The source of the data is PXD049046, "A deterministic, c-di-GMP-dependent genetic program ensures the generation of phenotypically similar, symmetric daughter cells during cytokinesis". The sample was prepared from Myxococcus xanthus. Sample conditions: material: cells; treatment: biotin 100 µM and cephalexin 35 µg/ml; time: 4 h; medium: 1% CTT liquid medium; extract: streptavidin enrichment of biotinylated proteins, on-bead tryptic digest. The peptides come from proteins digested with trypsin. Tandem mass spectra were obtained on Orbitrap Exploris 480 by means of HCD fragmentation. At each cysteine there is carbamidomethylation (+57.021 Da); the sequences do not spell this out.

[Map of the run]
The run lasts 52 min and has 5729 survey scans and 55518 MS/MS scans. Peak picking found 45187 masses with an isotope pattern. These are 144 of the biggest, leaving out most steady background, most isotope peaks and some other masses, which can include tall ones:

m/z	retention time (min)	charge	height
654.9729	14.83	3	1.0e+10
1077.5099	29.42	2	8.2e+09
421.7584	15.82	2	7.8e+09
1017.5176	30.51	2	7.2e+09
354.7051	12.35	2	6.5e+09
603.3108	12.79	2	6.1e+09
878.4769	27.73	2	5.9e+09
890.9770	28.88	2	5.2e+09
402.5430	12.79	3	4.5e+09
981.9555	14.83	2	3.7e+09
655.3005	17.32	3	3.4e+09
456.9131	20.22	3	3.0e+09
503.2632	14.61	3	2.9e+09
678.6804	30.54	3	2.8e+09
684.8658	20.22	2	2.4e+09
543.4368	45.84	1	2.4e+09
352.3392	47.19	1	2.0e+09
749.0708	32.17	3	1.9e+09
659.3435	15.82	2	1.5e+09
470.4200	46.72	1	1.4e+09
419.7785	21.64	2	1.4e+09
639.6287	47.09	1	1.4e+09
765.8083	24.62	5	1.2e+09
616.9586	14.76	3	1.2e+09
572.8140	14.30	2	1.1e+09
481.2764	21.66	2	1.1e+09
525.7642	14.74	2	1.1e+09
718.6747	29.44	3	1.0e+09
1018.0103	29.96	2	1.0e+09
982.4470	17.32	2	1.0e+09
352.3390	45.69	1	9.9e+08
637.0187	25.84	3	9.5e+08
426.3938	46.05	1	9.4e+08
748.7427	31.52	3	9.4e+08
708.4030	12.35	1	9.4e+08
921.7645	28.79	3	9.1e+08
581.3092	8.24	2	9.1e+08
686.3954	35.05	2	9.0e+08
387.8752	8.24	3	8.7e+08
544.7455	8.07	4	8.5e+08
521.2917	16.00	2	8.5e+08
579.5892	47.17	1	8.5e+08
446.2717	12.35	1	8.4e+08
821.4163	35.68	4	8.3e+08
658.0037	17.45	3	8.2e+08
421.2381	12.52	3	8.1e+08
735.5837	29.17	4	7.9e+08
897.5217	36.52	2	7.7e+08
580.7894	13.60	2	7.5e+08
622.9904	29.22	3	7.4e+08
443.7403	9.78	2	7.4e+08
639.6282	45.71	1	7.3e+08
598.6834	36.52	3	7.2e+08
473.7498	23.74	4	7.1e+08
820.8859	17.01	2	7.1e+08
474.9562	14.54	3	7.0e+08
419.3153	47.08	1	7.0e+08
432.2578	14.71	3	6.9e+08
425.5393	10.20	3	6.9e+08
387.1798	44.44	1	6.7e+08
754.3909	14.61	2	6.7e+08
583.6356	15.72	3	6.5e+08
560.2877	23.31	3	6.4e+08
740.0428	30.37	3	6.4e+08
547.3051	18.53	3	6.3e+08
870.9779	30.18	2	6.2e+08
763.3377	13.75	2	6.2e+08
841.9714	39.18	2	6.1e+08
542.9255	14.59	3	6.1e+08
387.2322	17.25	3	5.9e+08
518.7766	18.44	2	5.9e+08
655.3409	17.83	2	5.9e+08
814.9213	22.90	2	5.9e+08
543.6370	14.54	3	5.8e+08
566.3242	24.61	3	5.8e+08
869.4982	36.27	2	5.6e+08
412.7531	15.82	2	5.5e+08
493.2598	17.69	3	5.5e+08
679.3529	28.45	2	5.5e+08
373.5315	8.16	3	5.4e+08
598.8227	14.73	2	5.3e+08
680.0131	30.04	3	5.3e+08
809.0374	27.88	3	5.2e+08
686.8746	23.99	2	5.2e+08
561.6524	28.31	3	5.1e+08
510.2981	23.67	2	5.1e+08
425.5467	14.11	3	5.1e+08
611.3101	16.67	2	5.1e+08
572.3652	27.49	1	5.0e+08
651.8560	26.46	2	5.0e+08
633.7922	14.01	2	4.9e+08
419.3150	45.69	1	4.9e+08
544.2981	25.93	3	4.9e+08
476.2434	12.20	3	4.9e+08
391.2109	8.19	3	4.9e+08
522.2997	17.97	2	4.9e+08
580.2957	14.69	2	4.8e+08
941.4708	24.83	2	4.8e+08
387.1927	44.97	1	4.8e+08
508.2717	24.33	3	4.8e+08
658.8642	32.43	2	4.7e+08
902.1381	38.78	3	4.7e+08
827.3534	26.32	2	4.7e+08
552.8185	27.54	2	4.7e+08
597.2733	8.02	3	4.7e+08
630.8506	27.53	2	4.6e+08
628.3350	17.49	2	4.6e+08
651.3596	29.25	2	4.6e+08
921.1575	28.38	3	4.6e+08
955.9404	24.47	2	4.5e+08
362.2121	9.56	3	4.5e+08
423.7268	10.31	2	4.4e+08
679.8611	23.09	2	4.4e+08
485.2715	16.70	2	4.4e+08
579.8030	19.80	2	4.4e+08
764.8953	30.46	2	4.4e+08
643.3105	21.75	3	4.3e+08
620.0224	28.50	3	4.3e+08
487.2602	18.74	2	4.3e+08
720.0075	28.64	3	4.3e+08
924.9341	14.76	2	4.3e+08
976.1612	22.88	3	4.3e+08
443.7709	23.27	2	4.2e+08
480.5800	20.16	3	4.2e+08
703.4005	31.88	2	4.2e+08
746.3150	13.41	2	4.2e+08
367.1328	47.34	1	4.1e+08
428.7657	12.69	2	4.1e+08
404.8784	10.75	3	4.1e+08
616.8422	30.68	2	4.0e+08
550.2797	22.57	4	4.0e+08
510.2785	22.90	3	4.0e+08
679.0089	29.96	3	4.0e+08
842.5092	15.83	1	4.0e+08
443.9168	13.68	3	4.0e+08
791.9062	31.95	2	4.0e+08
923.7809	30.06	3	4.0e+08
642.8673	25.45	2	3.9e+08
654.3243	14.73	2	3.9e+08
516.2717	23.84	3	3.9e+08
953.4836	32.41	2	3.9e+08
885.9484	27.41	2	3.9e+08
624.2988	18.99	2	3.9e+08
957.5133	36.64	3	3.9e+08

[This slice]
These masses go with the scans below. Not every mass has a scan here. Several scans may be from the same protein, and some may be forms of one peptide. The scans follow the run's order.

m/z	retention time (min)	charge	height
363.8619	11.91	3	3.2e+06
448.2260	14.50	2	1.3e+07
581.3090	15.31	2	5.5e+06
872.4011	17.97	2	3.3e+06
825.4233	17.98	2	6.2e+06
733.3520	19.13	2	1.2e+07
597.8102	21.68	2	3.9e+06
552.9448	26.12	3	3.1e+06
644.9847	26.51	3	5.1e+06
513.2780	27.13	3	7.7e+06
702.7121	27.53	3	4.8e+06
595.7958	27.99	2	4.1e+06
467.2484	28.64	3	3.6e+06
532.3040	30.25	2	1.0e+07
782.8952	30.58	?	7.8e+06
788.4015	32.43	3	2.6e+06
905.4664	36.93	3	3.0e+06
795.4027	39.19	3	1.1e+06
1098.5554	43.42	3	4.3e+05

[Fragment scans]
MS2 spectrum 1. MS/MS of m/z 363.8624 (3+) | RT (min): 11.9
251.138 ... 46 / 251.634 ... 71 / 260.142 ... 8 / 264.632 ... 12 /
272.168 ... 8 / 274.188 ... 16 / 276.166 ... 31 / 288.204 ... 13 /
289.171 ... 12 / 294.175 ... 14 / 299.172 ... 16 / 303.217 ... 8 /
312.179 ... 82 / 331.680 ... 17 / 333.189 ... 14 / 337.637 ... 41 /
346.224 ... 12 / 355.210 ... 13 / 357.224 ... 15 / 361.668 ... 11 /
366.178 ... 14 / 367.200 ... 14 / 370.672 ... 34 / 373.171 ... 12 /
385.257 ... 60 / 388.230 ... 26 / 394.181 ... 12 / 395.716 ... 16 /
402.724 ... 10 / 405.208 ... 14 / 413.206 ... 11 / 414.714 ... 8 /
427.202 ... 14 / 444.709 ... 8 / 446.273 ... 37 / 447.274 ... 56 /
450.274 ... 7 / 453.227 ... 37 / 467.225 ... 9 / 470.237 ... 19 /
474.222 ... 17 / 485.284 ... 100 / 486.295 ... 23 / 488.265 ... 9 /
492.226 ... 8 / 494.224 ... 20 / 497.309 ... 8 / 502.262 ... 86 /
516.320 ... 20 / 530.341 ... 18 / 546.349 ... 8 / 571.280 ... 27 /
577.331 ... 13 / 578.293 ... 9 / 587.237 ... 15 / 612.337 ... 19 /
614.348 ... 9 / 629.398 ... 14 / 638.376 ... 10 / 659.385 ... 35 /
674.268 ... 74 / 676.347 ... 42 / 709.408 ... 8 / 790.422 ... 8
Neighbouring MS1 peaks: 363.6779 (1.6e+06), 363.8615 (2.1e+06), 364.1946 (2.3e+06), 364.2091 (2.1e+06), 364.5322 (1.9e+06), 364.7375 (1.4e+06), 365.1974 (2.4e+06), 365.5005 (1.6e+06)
Annotation: 303.217 is y2 | 385.257 is y3-NH3 | 395.716 is y6++ | 444.709 is y7-NH3++ | 453.227 is y7++ | 530.341 is y4 | 659.385 is y5 | 790.422 is y6
Top hit: ALDMEQVRK - 90%
Protein: Thioredoxin (trx, Q1CXA8)

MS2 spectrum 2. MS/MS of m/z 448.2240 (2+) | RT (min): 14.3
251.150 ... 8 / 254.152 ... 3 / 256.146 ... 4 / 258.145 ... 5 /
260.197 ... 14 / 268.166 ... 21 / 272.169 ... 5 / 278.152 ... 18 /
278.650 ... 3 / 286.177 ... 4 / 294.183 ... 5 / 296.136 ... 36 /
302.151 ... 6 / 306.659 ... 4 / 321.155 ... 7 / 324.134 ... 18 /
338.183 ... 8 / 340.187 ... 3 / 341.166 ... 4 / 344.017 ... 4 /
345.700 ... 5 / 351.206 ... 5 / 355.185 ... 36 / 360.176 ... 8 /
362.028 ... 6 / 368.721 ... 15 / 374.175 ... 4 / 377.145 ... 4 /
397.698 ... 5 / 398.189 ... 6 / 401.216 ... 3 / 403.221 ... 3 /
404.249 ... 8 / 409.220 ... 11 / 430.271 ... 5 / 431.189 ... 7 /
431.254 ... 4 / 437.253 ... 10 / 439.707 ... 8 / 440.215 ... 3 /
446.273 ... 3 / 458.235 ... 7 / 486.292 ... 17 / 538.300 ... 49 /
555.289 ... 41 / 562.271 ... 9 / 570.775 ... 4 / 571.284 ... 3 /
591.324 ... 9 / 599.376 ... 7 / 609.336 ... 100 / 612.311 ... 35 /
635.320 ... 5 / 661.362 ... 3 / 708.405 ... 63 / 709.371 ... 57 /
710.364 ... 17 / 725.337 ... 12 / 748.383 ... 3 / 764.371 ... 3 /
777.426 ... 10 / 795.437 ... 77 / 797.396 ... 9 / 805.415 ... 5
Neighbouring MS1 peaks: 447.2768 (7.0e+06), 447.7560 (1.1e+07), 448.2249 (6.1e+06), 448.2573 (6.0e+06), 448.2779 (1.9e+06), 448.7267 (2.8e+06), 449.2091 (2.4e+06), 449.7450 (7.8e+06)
Annotation: 256.146 is a2 | 278.152 is y5++ | 306.659 is y6++ | 341.166 is b3 | 355.185 is y7++ | 401.216 is y3 | 439.707 is precursor-NH3++ | 458.235 is y4 | 555.289 is y5 | 612.311 is y6 | 709.371 is y7
Top hit: WPGPGPER - 99%
Protein: Putative phosphoesterase (Q8VQC7)
Probable second peptide in the scan: VSVATVYR, 2+, precursor 447.76. Ions: 286.177 is b3 | 338.183 is y2 | 437.253 is y3 | 538.300 is y4 | 609.336 is y5 | 708.405 is y6 | 795.437 is y7

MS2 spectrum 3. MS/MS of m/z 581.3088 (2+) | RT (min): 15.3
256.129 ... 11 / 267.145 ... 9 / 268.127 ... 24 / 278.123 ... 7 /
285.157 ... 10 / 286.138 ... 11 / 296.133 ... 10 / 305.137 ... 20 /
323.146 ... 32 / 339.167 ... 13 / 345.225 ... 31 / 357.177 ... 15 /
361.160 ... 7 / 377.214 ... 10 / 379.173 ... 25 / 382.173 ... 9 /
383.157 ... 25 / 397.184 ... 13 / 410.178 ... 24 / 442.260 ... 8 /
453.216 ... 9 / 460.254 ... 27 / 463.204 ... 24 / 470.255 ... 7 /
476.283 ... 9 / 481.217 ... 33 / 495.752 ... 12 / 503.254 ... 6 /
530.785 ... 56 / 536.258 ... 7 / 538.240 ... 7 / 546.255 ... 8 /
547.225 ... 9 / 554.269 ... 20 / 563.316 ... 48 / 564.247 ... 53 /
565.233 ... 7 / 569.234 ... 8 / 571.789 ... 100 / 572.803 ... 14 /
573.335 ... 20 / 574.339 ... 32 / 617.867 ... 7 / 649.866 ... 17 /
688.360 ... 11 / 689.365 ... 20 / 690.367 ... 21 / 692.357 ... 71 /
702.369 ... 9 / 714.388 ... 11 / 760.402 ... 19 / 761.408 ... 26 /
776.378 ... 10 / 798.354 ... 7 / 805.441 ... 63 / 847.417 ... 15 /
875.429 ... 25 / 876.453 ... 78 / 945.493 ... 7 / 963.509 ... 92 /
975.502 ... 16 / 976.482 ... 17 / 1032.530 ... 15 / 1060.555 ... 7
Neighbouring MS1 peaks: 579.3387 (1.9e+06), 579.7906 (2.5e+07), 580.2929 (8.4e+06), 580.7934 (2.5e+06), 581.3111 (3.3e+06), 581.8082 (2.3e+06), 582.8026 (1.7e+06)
Annotation: 256.129 is internal-PSA | 268.127 is b3-H2O | 286.138 is b3 | 339.167 is b4-H2O | 357.177 is b4 | 377.214 is y3 | 476.283 is y4 | 530.785 is y10++ | 563.316 is y5 | 692.357 is y6 | 805.441 is y7 | 945.493 is y9-H2O | 963.509 is y9 | 1060.555 is y10
Top hit: TPSALESVTTR - 99%
Protein: Polyketide synthase type I (MXAN_3621, Q1D6B5)

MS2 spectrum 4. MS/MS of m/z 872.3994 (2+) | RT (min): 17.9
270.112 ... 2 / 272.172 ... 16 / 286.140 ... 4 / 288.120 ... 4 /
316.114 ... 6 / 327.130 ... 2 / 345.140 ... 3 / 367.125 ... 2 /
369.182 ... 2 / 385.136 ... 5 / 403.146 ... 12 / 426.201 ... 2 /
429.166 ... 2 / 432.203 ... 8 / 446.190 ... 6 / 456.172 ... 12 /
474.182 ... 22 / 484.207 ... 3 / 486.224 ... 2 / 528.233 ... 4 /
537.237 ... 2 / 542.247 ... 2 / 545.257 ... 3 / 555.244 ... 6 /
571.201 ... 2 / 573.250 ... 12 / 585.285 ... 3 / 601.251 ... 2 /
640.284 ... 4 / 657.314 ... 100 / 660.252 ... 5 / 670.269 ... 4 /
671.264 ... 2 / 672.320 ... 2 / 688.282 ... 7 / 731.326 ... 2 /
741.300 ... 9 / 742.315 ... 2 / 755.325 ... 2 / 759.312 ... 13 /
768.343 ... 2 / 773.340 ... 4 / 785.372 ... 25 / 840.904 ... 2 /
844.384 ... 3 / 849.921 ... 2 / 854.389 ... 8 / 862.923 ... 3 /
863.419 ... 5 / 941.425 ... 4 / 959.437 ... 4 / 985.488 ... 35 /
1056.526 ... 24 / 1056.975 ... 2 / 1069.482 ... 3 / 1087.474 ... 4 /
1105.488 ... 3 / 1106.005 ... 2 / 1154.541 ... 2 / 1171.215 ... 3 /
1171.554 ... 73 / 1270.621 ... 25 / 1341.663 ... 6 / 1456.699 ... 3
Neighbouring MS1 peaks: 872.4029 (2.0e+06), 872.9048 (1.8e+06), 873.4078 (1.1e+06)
Annotation: 270.112 is b3-H2O | 272.172 is y2 | 286.140 is internal-DAV | 288.120 is b3 | 316.114 is internal-AED | 385.136 is b4-H2O | 403.146 is b4 | 432.203 is y3 | 446.190 is a5 | 456.172 is b5-H2O | 474.182 is b5 | 542.247 is y4-H2O | 545.257 is a6 | 555.244 is b6-H2O | 573.250 is b6 | 640.284 is y5-NH3 | 657.314 is y5 | 670.269 is b7-H2O | 688.282 is b7 | 741.300 is b8-H2O | 759.312 is b8 | 768.343 is y6-NH3 | 785.372 is y6 | 854.389 is b9-H2O | 941.425 is b10-H2O | 959.437 is b10 | 985.488 is y8 | 1056.526 is y9 | 1069.482 is b11-H2O | 1171.554 is y10 | 1270.621 is y11 | 1341.663 is y12 | 1456.699 is y13
Top hit: SAEDAVDALSQPQCPR - 99%
Protein: Polyketide synthase type I (MXAN_3621, Q1D6B5)

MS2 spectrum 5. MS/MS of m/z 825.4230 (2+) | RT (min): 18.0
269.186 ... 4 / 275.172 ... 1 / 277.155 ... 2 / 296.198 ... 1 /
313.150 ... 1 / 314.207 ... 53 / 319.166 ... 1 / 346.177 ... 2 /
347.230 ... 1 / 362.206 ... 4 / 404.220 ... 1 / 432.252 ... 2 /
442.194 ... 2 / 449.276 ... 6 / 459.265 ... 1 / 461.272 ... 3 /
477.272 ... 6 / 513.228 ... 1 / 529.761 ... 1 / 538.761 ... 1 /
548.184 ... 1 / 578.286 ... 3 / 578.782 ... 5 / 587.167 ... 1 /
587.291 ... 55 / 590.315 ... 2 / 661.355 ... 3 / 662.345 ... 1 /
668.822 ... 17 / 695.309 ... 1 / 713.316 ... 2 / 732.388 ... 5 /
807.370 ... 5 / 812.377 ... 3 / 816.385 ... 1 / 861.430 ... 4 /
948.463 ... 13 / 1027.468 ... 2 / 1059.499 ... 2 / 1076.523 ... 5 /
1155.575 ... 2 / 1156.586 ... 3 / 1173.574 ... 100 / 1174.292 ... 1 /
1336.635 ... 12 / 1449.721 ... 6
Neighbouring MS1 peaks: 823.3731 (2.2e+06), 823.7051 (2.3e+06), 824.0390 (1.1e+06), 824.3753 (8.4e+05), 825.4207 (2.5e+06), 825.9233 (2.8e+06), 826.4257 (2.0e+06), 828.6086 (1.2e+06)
Annotation: 275.172 is y3 | 277.155 is internal-LY | 296.198 is b3-H2O | 313.150 is internal-PQS | 314.207 is b3 | 362.206 is y4 | 442.194 is internal-PQSE | 449.276 is a4 | 459.265 is b4-H2O | 461.272 is y5 | 477.272 is b4 | 513.228 is internal-PQSEA | 529.761 is y11-H2O++ | 538.761 is y11++ | 578.286 is y12-H2O++ | 578.782 is y12-NH3++ | 587.291 is y12++ | 590.315 is y6 | 661.355 is y7 | 668.822 is y13++ | 732.388 is y8 | 861.430 is y9 | 948.463 is y10 | 1059.499 is y11-NH3 | 1076.523 is y11 | 1155.575 is y12-H2O | 1156.586 is y12-H2O iso1 | 1173.574 is y12 | 1336.635 is y13 | 1449.721 is y14
Top hit: TVLYPQSEAAEVSGAK - 99%
Protein: Polyketide synthase type I (MXAN_3621, Q1D6B5)

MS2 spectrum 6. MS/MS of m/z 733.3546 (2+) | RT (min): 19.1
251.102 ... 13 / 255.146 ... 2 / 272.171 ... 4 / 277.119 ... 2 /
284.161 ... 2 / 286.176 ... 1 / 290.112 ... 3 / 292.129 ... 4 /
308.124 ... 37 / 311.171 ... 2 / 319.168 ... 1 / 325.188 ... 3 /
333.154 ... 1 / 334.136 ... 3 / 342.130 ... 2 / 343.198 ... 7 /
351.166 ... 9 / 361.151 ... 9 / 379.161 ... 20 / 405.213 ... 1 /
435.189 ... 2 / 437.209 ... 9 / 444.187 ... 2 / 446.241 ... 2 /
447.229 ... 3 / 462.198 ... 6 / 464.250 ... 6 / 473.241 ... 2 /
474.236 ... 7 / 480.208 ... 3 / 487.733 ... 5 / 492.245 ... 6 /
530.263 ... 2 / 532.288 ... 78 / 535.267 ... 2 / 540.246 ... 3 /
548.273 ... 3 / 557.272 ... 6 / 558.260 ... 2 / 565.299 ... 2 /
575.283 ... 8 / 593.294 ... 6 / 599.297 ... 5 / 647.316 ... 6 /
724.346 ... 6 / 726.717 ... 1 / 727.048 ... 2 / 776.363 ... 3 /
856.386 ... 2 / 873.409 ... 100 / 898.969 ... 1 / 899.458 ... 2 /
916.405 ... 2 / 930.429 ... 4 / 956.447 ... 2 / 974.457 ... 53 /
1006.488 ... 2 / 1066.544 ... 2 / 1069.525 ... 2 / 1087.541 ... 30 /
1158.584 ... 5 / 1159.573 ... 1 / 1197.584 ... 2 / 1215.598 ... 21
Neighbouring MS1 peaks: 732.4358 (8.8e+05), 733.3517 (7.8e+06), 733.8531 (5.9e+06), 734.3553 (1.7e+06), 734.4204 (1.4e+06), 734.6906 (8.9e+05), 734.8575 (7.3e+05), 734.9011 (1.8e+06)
Annotation: 251.102 is b2 | 255.146 is y2-NH3 | 272.171 is y2 | 286.176 is internal-ALT | 290.112 is b3-H2O | 292.129 is internal-YGA | 308.124 is b3 | 342.130 is internal-PED | 343.198 is internal-GALT | 351.166 is a4 | 361.151 is b4-H2O | 379.161 is b4 | 405.213 is internal-YGAL | 437.209 is y7++ | 464.250 is a5 | 474.236 is b5-H2O | 487.733 is y8++ | 492.245 is b5 | 532.288 is y4 | 535.267 is y9-H2O++ | 565.299 is a6 | 575.283 is b6-H2O | 593.294 is b6 | 599.297 is y11-H2O++ | 647.316 is y5 | 724.346 is precursor-H2O++ | 776.363 is y6 | 856.386 is y7-NH3 | 873.409 is y7 | 916.405 is b9-H2O | 956.447 is y8-H2O | 974.457 is y8 | 1069.525 is y9-H2O | 1087.541 is y9 | 1158.584 is y10 | 1197.584 is y11-H2O | 1215.598 is y11
Top hit: SYGALTPEDPYPR - 99%
Protein: Putative phosphoesterase (Q8VQC7)

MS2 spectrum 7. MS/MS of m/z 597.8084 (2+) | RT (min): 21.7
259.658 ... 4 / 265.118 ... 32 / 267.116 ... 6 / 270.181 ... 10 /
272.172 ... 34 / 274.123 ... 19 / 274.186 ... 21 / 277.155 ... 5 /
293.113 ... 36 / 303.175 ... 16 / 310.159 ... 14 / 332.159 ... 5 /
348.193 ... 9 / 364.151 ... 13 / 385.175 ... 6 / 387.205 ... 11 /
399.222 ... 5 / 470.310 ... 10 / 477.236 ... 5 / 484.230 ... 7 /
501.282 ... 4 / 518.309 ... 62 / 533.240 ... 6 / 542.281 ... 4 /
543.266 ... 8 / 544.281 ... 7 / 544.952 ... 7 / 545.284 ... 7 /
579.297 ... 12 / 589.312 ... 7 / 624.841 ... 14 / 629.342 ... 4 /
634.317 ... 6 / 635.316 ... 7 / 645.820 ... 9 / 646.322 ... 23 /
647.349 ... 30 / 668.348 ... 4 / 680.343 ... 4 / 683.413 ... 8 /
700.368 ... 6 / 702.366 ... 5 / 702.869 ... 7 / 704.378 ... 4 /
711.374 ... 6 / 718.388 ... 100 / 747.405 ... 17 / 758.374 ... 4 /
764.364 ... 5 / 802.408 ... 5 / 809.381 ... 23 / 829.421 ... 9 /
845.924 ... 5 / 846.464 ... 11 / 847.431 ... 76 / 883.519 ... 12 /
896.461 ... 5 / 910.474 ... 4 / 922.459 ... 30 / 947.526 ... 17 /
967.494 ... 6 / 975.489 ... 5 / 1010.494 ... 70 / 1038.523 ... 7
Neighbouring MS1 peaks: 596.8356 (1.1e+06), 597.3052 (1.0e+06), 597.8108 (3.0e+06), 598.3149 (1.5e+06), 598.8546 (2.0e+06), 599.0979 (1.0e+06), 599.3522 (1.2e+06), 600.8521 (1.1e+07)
Annotation: 348.193 is b3 | 364.151 is internal-YEA | 477.236 is b4 | 501.282 is y4-NH3 | 518.309 is y4 | 629.342 is y5-H2O | 647.349 is y5 | 718.388 is y6 | 829.421 is y7-H2O | 847.431 is y7 | 1010.494 is y8
Top hit: ALYEAEPVFR - 99%
Protein: Polyketide synthase type I (MXAN_3621, Q1D6B5)

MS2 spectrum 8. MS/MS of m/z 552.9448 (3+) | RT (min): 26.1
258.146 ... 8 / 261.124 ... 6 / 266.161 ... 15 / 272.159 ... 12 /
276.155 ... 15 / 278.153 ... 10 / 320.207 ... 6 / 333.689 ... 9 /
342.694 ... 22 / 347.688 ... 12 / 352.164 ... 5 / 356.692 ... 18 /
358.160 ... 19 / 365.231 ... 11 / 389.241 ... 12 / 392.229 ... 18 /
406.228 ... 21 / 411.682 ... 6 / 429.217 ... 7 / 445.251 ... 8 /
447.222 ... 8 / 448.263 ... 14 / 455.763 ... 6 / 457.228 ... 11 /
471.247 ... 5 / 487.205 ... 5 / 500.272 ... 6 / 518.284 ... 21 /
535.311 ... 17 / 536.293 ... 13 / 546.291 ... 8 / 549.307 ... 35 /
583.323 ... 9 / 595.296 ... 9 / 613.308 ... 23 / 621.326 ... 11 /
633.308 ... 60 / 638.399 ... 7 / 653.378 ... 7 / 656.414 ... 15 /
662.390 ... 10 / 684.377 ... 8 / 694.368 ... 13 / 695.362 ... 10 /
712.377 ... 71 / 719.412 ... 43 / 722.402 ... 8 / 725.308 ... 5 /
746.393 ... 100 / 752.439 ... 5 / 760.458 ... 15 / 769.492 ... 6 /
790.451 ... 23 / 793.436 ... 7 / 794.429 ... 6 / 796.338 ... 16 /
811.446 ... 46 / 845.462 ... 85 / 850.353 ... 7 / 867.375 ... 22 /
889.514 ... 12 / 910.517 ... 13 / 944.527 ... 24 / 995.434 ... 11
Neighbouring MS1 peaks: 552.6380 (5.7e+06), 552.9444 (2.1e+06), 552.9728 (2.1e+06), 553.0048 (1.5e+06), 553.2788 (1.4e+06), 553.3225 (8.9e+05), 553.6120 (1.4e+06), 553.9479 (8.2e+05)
Annotation: 261.124 is y2-NH3 | 278.153 is y2 | 448.263 is y4 | 549.307 is y5 | 662.390 is y6 | 719.412 is y7 | 725.308 is b7 | 790.451 is y8 | 796.338 is b8 | 850.353 is b9-NH3 | 867.375 is b9 | 995.434 is b11
Top hit: GNMGHLDAAAGITGLMK - 99%
Protein: Polyketide synthase type I (MXAN_3621, Q1D6B5)
Probable second peptide in the scan: KHPYSVVVLDEIEK, 3+, precursor 552.64. Ions: 266.161 is b2 | 276.155 is y2 | 389.241 is y3 | 518.284 is y4 | 613.308 is b5 | 633.308 is y5 | 712.377 is b6 | 746.393 is y6 | 811.446 is b7 | 845.462 is y7 | 910.517 is b8 | 944.527 is y8

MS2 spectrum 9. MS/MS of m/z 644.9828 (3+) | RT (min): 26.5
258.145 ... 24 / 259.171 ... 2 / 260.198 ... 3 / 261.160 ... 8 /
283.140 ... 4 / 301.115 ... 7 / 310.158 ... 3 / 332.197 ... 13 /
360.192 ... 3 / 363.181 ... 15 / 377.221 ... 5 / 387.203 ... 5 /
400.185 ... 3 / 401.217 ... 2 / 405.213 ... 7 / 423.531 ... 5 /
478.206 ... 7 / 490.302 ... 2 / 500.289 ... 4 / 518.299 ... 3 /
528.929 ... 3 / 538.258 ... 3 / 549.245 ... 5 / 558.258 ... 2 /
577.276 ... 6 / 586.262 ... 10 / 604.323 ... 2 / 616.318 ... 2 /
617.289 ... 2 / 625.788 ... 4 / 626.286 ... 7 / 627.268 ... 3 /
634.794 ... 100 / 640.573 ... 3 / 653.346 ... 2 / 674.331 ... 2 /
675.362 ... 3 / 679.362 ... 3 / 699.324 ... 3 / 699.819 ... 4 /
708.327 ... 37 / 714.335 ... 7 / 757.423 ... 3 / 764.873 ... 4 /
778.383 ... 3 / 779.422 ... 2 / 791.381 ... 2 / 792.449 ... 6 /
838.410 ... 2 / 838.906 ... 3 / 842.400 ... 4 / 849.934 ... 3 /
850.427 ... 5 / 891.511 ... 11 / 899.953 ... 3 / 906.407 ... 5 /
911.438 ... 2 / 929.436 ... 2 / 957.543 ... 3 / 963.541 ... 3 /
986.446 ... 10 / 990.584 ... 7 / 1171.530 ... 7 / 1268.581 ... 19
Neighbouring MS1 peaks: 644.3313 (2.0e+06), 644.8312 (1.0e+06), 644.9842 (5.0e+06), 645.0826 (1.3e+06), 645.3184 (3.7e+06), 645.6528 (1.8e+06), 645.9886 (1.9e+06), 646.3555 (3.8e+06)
Annotation: 258.145 is b3 | 261.160 is internal-FL | 283.140 is internal-PGQ | 332.197 is internal-AFL | 363.181 is y3 | 377.221 is a4 | 387.203 is b4-H2O | 405.213 is b4 | 478.206 is y4 | 490.302 is a5 | 500.289 is b5-H2O | 518.299 is b5 | 549.245 is y10-NH3++ | 577.276 is y5 | 586.262 is y11++ | 625.788 is y12-H2O++ | 626.286 is y12-NH3++ | 634.794 is y12++ | 699.324 is y13-H2O++ | 699.819 is y13-NH3++ | 708.327 is y13++ | 714.335 is y6 | 764.873 is y14++ | 838.410 is y15++ | 838.906 is y15++ iso1 | 842.400 is y7 | 929.436 is y8 | 986.446 is y9 | 1171.530 is y11 | 1268.581 is y12
Top hit: SVAFLFPGQGSQHVDMGR - 99%
Protein: Polyketide synthase type I (MXAN_3621, Q1D6B5)

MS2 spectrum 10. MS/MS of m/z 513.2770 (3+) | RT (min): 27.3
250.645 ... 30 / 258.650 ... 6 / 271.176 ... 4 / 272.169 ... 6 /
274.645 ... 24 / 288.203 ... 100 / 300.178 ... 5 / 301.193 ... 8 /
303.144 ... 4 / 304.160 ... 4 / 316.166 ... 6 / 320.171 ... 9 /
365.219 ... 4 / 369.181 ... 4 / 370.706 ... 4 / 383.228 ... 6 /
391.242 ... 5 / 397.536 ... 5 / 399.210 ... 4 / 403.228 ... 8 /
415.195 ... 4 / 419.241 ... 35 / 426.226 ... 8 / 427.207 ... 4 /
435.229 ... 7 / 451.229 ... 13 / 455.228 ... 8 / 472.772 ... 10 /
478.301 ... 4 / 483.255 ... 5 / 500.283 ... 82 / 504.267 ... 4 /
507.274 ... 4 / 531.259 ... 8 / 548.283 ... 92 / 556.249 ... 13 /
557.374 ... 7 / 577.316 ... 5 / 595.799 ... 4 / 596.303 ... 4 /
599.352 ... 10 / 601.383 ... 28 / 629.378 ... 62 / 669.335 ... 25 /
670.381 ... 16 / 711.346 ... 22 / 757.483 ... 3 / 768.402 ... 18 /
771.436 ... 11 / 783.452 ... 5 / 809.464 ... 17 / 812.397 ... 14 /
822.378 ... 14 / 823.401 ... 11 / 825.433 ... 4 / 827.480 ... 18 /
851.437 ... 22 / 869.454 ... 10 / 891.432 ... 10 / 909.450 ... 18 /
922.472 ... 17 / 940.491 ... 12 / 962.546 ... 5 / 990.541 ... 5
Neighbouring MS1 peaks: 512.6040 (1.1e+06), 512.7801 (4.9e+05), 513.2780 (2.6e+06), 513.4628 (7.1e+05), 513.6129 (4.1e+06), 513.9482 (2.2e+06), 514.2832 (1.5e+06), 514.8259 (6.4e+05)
Annotation: 258.650 is b4++ | 274.645 is y4++ | 303.144 is b2-NH3 | 304.160 is y2 | 320.171 is b2 | 391.242 is a3 | 419.241 is b3 | 451.229 is y3 | 455.228 is y7++ | 507.274 is precursor-H2O+++ | 531.259 is y4-NH3 | 548.283 is y4 | 601.383 is a5 | 629.378 is b5 | 711.346 is y5 | 809.464 is b7-H2O | 812.397 is y6 | 827.480 is b7 | 891.432 is y7-H2O | 909.450 is y7 | 962.546 is a8 | 990.541 is b8
Top hit: YRVPLPTYPFER - 99%
Protein: Polyketide synthase type I (MXAN_3621, Q1D6B5)

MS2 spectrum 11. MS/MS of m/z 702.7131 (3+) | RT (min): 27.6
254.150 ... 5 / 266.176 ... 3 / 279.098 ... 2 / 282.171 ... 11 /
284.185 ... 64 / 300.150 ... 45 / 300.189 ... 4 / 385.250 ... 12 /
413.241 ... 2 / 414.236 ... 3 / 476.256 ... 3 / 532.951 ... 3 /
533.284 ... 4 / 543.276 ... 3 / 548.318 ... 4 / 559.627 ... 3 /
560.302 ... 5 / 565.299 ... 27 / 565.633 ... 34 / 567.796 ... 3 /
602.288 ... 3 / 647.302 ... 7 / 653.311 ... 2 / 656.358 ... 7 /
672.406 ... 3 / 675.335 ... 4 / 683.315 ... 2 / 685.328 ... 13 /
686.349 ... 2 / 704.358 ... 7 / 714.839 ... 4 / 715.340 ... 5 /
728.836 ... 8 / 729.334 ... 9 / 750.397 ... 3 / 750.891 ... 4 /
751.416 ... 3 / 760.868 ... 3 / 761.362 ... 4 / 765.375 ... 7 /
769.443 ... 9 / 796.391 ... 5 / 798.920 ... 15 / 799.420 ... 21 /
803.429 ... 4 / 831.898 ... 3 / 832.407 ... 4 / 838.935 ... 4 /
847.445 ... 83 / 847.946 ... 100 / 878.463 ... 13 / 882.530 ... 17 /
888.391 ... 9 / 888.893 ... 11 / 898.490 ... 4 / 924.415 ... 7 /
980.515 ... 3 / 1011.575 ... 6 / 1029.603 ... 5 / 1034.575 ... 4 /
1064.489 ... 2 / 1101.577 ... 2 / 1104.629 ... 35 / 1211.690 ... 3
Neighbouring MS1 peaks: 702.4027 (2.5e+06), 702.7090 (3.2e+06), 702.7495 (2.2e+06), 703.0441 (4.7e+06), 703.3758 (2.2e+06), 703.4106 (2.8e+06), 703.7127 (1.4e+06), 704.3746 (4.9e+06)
Annotation: 413.241 is b4 | 548.318 is y4 | 750.397 is y13++ | 798.920 is y14++ | 799.420 is y6 | 838.935 is y15-NH3++ | 847.445 is y15++ | 847.946 is y15++ iso1 | 898.490 is y7 | 1011.575 is y8 | 1211.690 is y10
Top hit: LDALPPGCATVLVNHYPLR - 99%
Protein: Putative phosphoesterase (Q8VQC7)

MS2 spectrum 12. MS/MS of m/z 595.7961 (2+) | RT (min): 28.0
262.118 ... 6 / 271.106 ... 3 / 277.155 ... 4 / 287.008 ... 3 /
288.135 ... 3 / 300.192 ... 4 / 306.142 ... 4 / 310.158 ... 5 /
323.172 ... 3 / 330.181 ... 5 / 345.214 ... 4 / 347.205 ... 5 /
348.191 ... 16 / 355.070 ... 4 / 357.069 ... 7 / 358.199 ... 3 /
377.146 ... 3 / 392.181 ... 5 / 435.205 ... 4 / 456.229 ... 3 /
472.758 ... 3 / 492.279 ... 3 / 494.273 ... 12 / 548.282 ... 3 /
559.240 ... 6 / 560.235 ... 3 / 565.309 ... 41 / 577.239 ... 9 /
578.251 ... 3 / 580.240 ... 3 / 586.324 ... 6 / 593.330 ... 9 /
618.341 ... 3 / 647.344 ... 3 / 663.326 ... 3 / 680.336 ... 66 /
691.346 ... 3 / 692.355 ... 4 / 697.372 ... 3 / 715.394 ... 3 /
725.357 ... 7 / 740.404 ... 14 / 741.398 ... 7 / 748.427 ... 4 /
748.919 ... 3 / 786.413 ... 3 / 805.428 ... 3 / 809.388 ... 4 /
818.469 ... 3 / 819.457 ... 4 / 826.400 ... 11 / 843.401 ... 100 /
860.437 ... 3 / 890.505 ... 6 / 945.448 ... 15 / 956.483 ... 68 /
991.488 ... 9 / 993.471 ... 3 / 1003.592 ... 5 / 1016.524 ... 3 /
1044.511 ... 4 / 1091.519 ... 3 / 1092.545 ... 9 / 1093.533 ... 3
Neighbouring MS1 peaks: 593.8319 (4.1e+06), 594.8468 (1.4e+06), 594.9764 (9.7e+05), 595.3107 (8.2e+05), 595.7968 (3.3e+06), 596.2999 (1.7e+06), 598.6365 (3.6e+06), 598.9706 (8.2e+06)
Annotation: 277.155 is internal-LY | 330.181 is b3-H2O | 347.205 is y3 | 348.191 is b3 | 392.181 is internal-LYD | 494.273 is y4 | 548.282 is y5-NH3 | 565.309 is y5 | 680.336 is y6 | 843.401 is y7 | 956.483 is y8
Top hit: SFLYDAFTAR - 99%
Protein: PmbA/tldD protein (MXAN_2518, Q1D9D6)

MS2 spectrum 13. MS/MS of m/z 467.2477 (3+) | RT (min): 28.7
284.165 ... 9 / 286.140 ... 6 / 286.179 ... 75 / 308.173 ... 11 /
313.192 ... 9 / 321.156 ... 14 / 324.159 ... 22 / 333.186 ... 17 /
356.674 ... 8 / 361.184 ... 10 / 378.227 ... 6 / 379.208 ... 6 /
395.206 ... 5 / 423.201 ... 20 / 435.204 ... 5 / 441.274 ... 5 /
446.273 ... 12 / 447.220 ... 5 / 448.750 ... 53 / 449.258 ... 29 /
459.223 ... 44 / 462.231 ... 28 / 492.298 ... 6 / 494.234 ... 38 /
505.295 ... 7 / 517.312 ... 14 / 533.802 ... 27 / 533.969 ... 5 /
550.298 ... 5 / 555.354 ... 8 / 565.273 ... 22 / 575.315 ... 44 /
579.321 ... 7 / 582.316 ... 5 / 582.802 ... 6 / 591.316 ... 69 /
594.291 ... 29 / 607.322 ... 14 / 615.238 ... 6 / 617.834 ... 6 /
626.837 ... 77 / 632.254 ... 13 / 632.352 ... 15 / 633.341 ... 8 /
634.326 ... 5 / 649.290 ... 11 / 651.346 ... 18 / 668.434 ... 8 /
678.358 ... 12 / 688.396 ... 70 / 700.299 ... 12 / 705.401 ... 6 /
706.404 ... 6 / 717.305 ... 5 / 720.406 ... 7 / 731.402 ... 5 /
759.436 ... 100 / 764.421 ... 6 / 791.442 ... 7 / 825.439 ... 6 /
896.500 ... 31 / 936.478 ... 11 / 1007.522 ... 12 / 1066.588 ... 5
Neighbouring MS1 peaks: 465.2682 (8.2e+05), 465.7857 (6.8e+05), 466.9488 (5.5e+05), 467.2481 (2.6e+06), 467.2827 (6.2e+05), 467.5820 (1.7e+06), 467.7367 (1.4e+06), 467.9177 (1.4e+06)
Annotation: 286.140 is internal-DGL | 308.173 is internal-GLH | 321.156 is b6++ | 356.674 is b7++ | 361.184 is y3 | 379.208 is internal-GLHA | 423.201 is internal-DGLH | 448.750 is y8++ | 462.231 is y4 | 505.295 is y9++ | 533.802 is y10++ | 575.315 is y5 | 582.316 is y11-H2O++ | 582.802 is y11-NH3++ | 591.316 is y11++ | 617.834 is y12-H2O++ | 626.837 is y12++ | 688.396 is y6 | 759.436 is y7 | 896.500 is y8 | 1066.588 is y10
Top hit: FADGLHALLTDAR - 99%
Protein: Polyketide synthase type I (MXAN_3621, Q1D6B5)

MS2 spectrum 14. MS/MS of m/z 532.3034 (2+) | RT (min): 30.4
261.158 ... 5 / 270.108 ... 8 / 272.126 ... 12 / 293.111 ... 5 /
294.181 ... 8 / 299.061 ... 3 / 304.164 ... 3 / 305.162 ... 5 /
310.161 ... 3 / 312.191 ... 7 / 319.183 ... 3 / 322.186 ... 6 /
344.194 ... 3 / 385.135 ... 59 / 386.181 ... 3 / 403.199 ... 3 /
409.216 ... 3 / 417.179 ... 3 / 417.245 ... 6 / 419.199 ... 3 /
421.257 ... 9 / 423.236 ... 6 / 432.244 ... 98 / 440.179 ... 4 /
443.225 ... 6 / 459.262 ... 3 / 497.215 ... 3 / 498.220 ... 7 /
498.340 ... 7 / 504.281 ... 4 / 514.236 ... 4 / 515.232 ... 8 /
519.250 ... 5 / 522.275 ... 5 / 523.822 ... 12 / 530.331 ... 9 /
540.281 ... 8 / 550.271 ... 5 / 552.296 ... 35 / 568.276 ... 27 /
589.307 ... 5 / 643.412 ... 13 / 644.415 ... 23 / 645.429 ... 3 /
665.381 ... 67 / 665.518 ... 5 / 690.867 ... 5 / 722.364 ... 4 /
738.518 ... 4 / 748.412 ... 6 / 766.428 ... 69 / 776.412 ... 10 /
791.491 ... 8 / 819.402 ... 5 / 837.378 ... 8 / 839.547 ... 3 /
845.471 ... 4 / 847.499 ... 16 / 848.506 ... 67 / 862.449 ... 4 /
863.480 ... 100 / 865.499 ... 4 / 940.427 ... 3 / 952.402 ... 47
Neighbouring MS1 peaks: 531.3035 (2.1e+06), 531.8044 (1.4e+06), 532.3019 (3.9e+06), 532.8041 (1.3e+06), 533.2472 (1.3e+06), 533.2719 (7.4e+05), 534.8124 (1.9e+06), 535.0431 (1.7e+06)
Annotation: 294.181 is internal-IPT-H2O | 305.162 is y2-NH3 | 312.191 is internal-IPT | 322.186 is y2 | 421.257 is y3 | 423.236 is y7-H2O++ | 432.244 is y7++ | 552.296 is y4 | 665.381 is y5 | 748.412 is y6-H2O | 766.428 is y6 | 845.471 is y7-H2O | 863.480 is y7
Top hit: SIPTLMVFR - 99%
Protein: Thioredoxin (trx, Q1CXA8)
Probable second peptide in the scan: DVGFLLIER, 2+, precursor 531.30. Ions: 272.126 is b3 | 304.164 is y2 | 417.245 is y3 | 530.331 is y4 | 643.412 is y5 | 847.499 is y7

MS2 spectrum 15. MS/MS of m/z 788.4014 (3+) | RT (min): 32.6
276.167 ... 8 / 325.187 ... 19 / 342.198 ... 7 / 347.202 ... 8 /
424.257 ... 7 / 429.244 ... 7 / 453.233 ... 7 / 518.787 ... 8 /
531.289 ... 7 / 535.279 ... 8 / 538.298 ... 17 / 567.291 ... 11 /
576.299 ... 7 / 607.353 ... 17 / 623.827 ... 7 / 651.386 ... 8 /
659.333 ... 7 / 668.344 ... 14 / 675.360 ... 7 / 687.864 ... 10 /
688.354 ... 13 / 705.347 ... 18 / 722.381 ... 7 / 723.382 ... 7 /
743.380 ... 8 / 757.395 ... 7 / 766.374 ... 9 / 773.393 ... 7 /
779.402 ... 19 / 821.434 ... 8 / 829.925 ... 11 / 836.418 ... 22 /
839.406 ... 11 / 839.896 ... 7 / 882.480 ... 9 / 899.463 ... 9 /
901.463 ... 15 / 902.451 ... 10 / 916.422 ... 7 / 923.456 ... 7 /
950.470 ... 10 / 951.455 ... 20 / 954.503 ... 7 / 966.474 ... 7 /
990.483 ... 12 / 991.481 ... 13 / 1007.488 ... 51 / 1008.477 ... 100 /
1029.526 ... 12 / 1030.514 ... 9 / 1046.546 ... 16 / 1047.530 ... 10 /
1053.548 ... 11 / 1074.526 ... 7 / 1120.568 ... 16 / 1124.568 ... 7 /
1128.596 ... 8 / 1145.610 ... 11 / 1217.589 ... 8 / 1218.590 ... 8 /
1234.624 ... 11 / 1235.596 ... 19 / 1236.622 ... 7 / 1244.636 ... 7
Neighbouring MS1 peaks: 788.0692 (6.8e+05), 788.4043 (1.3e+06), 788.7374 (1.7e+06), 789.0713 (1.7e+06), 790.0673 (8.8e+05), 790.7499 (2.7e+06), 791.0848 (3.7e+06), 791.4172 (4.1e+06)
Annotation: 276.167 is y2 | 325.187 is internal-PVQ | 342.198 is b3 | 347.202 is y3 | 424.257 is internal-PVQV | 576.299 is b5 | 607.353 is y5 | 659.333 is y13-NH3++ | 705.347 is b6 | 722.381 is y6 | 779.402 is y7 | 829.925 is y16++ | 836.418 is y8 | 901.463 is b8 | 950.470 is y9 | 1007.488 is y10 | 1029.526 is b9 | 1120.568 is y11 | 1128.596 is b10 | 1217.589 is y12-H2O | 1218.590 is y12-H2O iso1 | 1235.596 is y12
Top hit: VLESFEPVQVN[+0.9840]IGNGGDFLATR - 70% or VLESFEPVQVNIGN[+0.9840]GGDFLATR - 15%
Protein: Polyketide synthase type I (MXAN_3621, Q1D6B5)

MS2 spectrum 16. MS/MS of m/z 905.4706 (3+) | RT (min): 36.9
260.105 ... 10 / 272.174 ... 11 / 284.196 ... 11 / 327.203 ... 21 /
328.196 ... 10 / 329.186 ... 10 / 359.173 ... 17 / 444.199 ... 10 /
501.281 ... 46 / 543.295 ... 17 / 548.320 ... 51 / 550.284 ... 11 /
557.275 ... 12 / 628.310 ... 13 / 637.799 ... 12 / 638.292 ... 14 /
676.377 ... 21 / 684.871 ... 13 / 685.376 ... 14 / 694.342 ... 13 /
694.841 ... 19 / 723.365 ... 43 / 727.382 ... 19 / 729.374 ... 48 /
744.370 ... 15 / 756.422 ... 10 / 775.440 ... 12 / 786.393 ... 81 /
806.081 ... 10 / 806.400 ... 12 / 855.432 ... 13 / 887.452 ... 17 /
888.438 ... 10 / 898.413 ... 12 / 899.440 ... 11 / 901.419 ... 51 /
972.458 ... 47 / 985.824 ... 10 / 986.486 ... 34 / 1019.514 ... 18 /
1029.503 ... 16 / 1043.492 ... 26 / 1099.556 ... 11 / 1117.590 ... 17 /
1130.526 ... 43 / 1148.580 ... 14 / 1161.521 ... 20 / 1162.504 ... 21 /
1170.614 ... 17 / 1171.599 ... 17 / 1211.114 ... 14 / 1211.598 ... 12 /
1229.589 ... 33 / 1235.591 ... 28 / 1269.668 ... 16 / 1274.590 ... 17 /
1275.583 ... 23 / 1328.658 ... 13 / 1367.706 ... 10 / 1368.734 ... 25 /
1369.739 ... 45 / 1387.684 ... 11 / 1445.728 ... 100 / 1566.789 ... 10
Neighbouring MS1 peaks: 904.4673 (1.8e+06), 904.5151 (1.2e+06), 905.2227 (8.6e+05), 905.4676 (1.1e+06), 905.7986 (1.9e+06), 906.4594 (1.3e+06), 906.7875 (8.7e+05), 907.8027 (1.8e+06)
Annotation: 260.105 is internal-GAM | 284.196 is internal-LAV | 543.295 is b5 | 548.320 is y4 | 557.275 is internal-PSGAML | 676.377 is y5 | 723.365 is y12++ | 727.382 is b7 | 775.440 is y6 | 855.432 is b9 | 887.452 is y7-NH3 | 986.486 is b10 | 1019.514 is y8 | 1029.503 is y19-NH3++ | 1099.556 is b11 | 1170.614 is b12 | 1171.599 is y22++ | 1235.591 is y10 | 1269.668 is b13 | 1445.728 is y12
Top hit: LMQGLPSGAMLAVPLSEDEVQPYLR - 99%
Protein: Polyketide synthase type I (MXAN_3621, Q1D6B5)

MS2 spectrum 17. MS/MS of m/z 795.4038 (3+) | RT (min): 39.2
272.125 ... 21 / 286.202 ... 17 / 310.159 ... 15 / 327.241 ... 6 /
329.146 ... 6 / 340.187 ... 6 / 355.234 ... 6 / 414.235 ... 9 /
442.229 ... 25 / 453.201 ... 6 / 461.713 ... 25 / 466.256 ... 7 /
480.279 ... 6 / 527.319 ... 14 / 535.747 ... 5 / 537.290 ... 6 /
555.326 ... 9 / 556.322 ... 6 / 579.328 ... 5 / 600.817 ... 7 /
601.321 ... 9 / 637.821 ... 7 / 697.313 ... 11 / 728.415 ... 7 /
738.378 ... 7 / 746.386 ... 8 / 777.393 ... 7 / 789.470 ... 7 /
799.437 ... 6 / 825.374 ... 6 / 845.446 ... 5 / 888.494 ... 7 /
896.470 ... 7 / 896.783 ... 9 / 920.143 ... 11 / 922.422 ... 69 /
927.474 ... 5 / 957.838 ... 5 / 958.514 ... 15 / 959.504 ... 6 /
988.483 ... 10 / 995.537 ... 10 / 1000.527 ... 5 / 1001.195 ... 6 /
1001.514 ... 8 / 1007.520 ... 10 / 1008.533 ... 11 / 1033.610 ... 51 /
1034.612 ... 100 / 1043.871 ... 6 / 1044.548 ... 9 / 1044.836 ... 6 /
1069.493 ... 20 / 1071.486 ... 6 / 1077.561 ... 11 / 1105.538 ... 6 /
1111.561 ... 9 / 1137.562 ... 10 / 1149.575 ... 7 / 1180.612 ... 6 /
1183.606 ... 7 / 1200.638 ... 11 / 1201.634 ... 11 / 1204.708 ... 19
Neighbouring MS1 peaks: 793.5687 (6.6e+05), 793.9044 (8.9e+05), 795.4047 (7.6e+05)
Annotation: 453.201 is y8-NH3++ | 461.713 is y8++ | 600.817 is b9++ | 601.321 is b9++ iso1 | 697.313 is y6 | 825.374 is y7 | 922.422 is y8 | 958.514 is b6 | 1069.493 is y9 | 1111.561 is b8-H2O | 1183.606 is b9-NH3 | 1200.638 is b9 | 1201.634 is b9 iso1
Top hit: IVLFMK[+226.0776]GNALFPQCGFSAR at M+2 - 40%
Protein: Glutaredoxin (grxD, A0A4Y6C9C3), if the peptide is right

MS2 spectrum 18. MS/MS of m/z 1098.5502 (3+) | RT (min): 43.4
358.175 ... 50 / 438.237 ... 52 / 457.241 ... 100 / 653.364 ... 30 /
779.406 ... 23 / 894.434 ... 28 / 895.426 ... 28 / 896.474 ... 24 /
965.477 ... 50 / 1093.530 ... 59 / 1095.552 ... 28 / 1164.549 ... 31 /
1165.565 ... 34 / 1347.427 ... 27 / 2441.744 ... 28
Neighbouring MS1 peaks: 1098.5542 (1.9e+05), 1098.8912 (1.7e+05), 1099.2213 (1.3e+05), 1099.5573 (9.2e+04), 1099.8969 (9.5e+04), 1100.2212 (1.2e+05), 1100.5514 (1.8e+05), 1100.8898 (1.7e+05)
Annotation: 358.175 is b3 | 438.237 is y3 | 457.241 is b4 | 653.364 is b6 | 779.406 is y7 | 894.434 is y8 | 965.477 is y9 | 1093.530 is y11
Top hit: TQQVPVLFDPQVAASFVSDVAGAADGNAVYQK at M+1 - 60% or TQQVPVLFDPQ[+0.9840]VAASFVSDVAGAADGNAVYQK - 30%
Protein: PmbA/tldD protein (MXAN_2518, Q1D9D6)

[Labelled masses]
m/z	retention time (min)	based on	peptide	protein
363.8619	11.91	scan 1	ALDMEQVRK	trx
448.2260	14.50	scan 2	WPGPGPER	Putative phosphoesterase (Q8VQC7)
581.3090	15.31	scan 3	TPSALESVTTR	Polyketide synthase type I (Q1D6B5)
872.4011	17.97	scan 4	SAEDAVDALSQPQCPR	Polyketide synthase type I (Q1D6B5)
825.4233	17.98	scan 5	TVLYPQSEAAEVSGAK	Polyketide synthase type I (Q1D6B5)
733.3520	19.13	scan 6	SYGALTPEDPYPR	Putative phosphoesterase (Q8VQC7)
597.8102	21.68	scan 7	ALYEAEPVFR	Polyketide synthase type I (Q1D6B5)
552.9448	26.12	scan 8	GNMGHLDAAAGITGLMK	Polyketide synthase type I (Q1D6B5)
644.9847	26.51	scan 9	SVAFLFPGQGSQHVDMGR	Polyketide synthase type I (Q1D6B5)
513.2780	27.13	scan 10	YRVPLPTYPFER	Polyketide synthase type I (Q1D6B5)
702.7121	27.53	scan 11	LDALPPGCATVLVNHYPLR	Putative phosphoesterase (Q8VQC7)
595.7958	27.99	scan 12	SFLYDAFTAR	PmbA/tldD protein (Q1D9D6)
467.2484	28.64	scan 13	FADGLHALLTDAR	Polyketide synthase type I (Q1D6B5)
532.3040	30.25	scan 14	SIPTLMVFR	trx
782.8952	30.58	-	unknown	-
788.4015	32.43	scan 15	VLESFEPVQVN[+0.9840]IGNGGDFLATR (uncertain)	Polyketide synthase type I (Q1D6B5)
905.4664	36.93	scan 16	LMQGLPSGAMLAVPLSEDEVQPYLR	Polyketide synthase type I (Q1D6B5)
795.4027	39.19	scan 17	IVLFMK[+226.0776]GNALFPQCGFSAR at M+2 (only a guess)	grxD, if the peptide is right
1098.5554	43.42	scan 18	TQQVPVLFDPQVAASFVSDVAGAADGNAVYQK at M+1 (uncertain)	PmbA/tldD protein (Q1D9D6)

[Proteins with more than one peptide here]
- Scans 1 and 14: 2 peptides of Thioredoxin (trx, Q1CXA8). These scans cover residues 71-79 and 105-113 of its 125 residues.
- Scans 2, 6 and 11: 3 peptides of Putative phosphoesterase (Q8VQC7). These scans cover residues 92-112 and 175-193 of its 276 residues.
- Scans 3, 4, 5, 7, 8, 9, 10, 13, 15 and 16: 10 peptides of Polyketide synthase type I (MXAN_3621, Q1D6B5). These scans cover residues 177-198, 388-404, 493-503, 540-555, 567-594, 615-630, 694-718, 825-837 and 911-922 of its 1096 residues.
- Scans 12 and 18: 2 peptides of PmbA/tldD protein (MXAN_2518, Q1D9D6). These scans cover residues 229-260 and 314-323 of its 448 residues.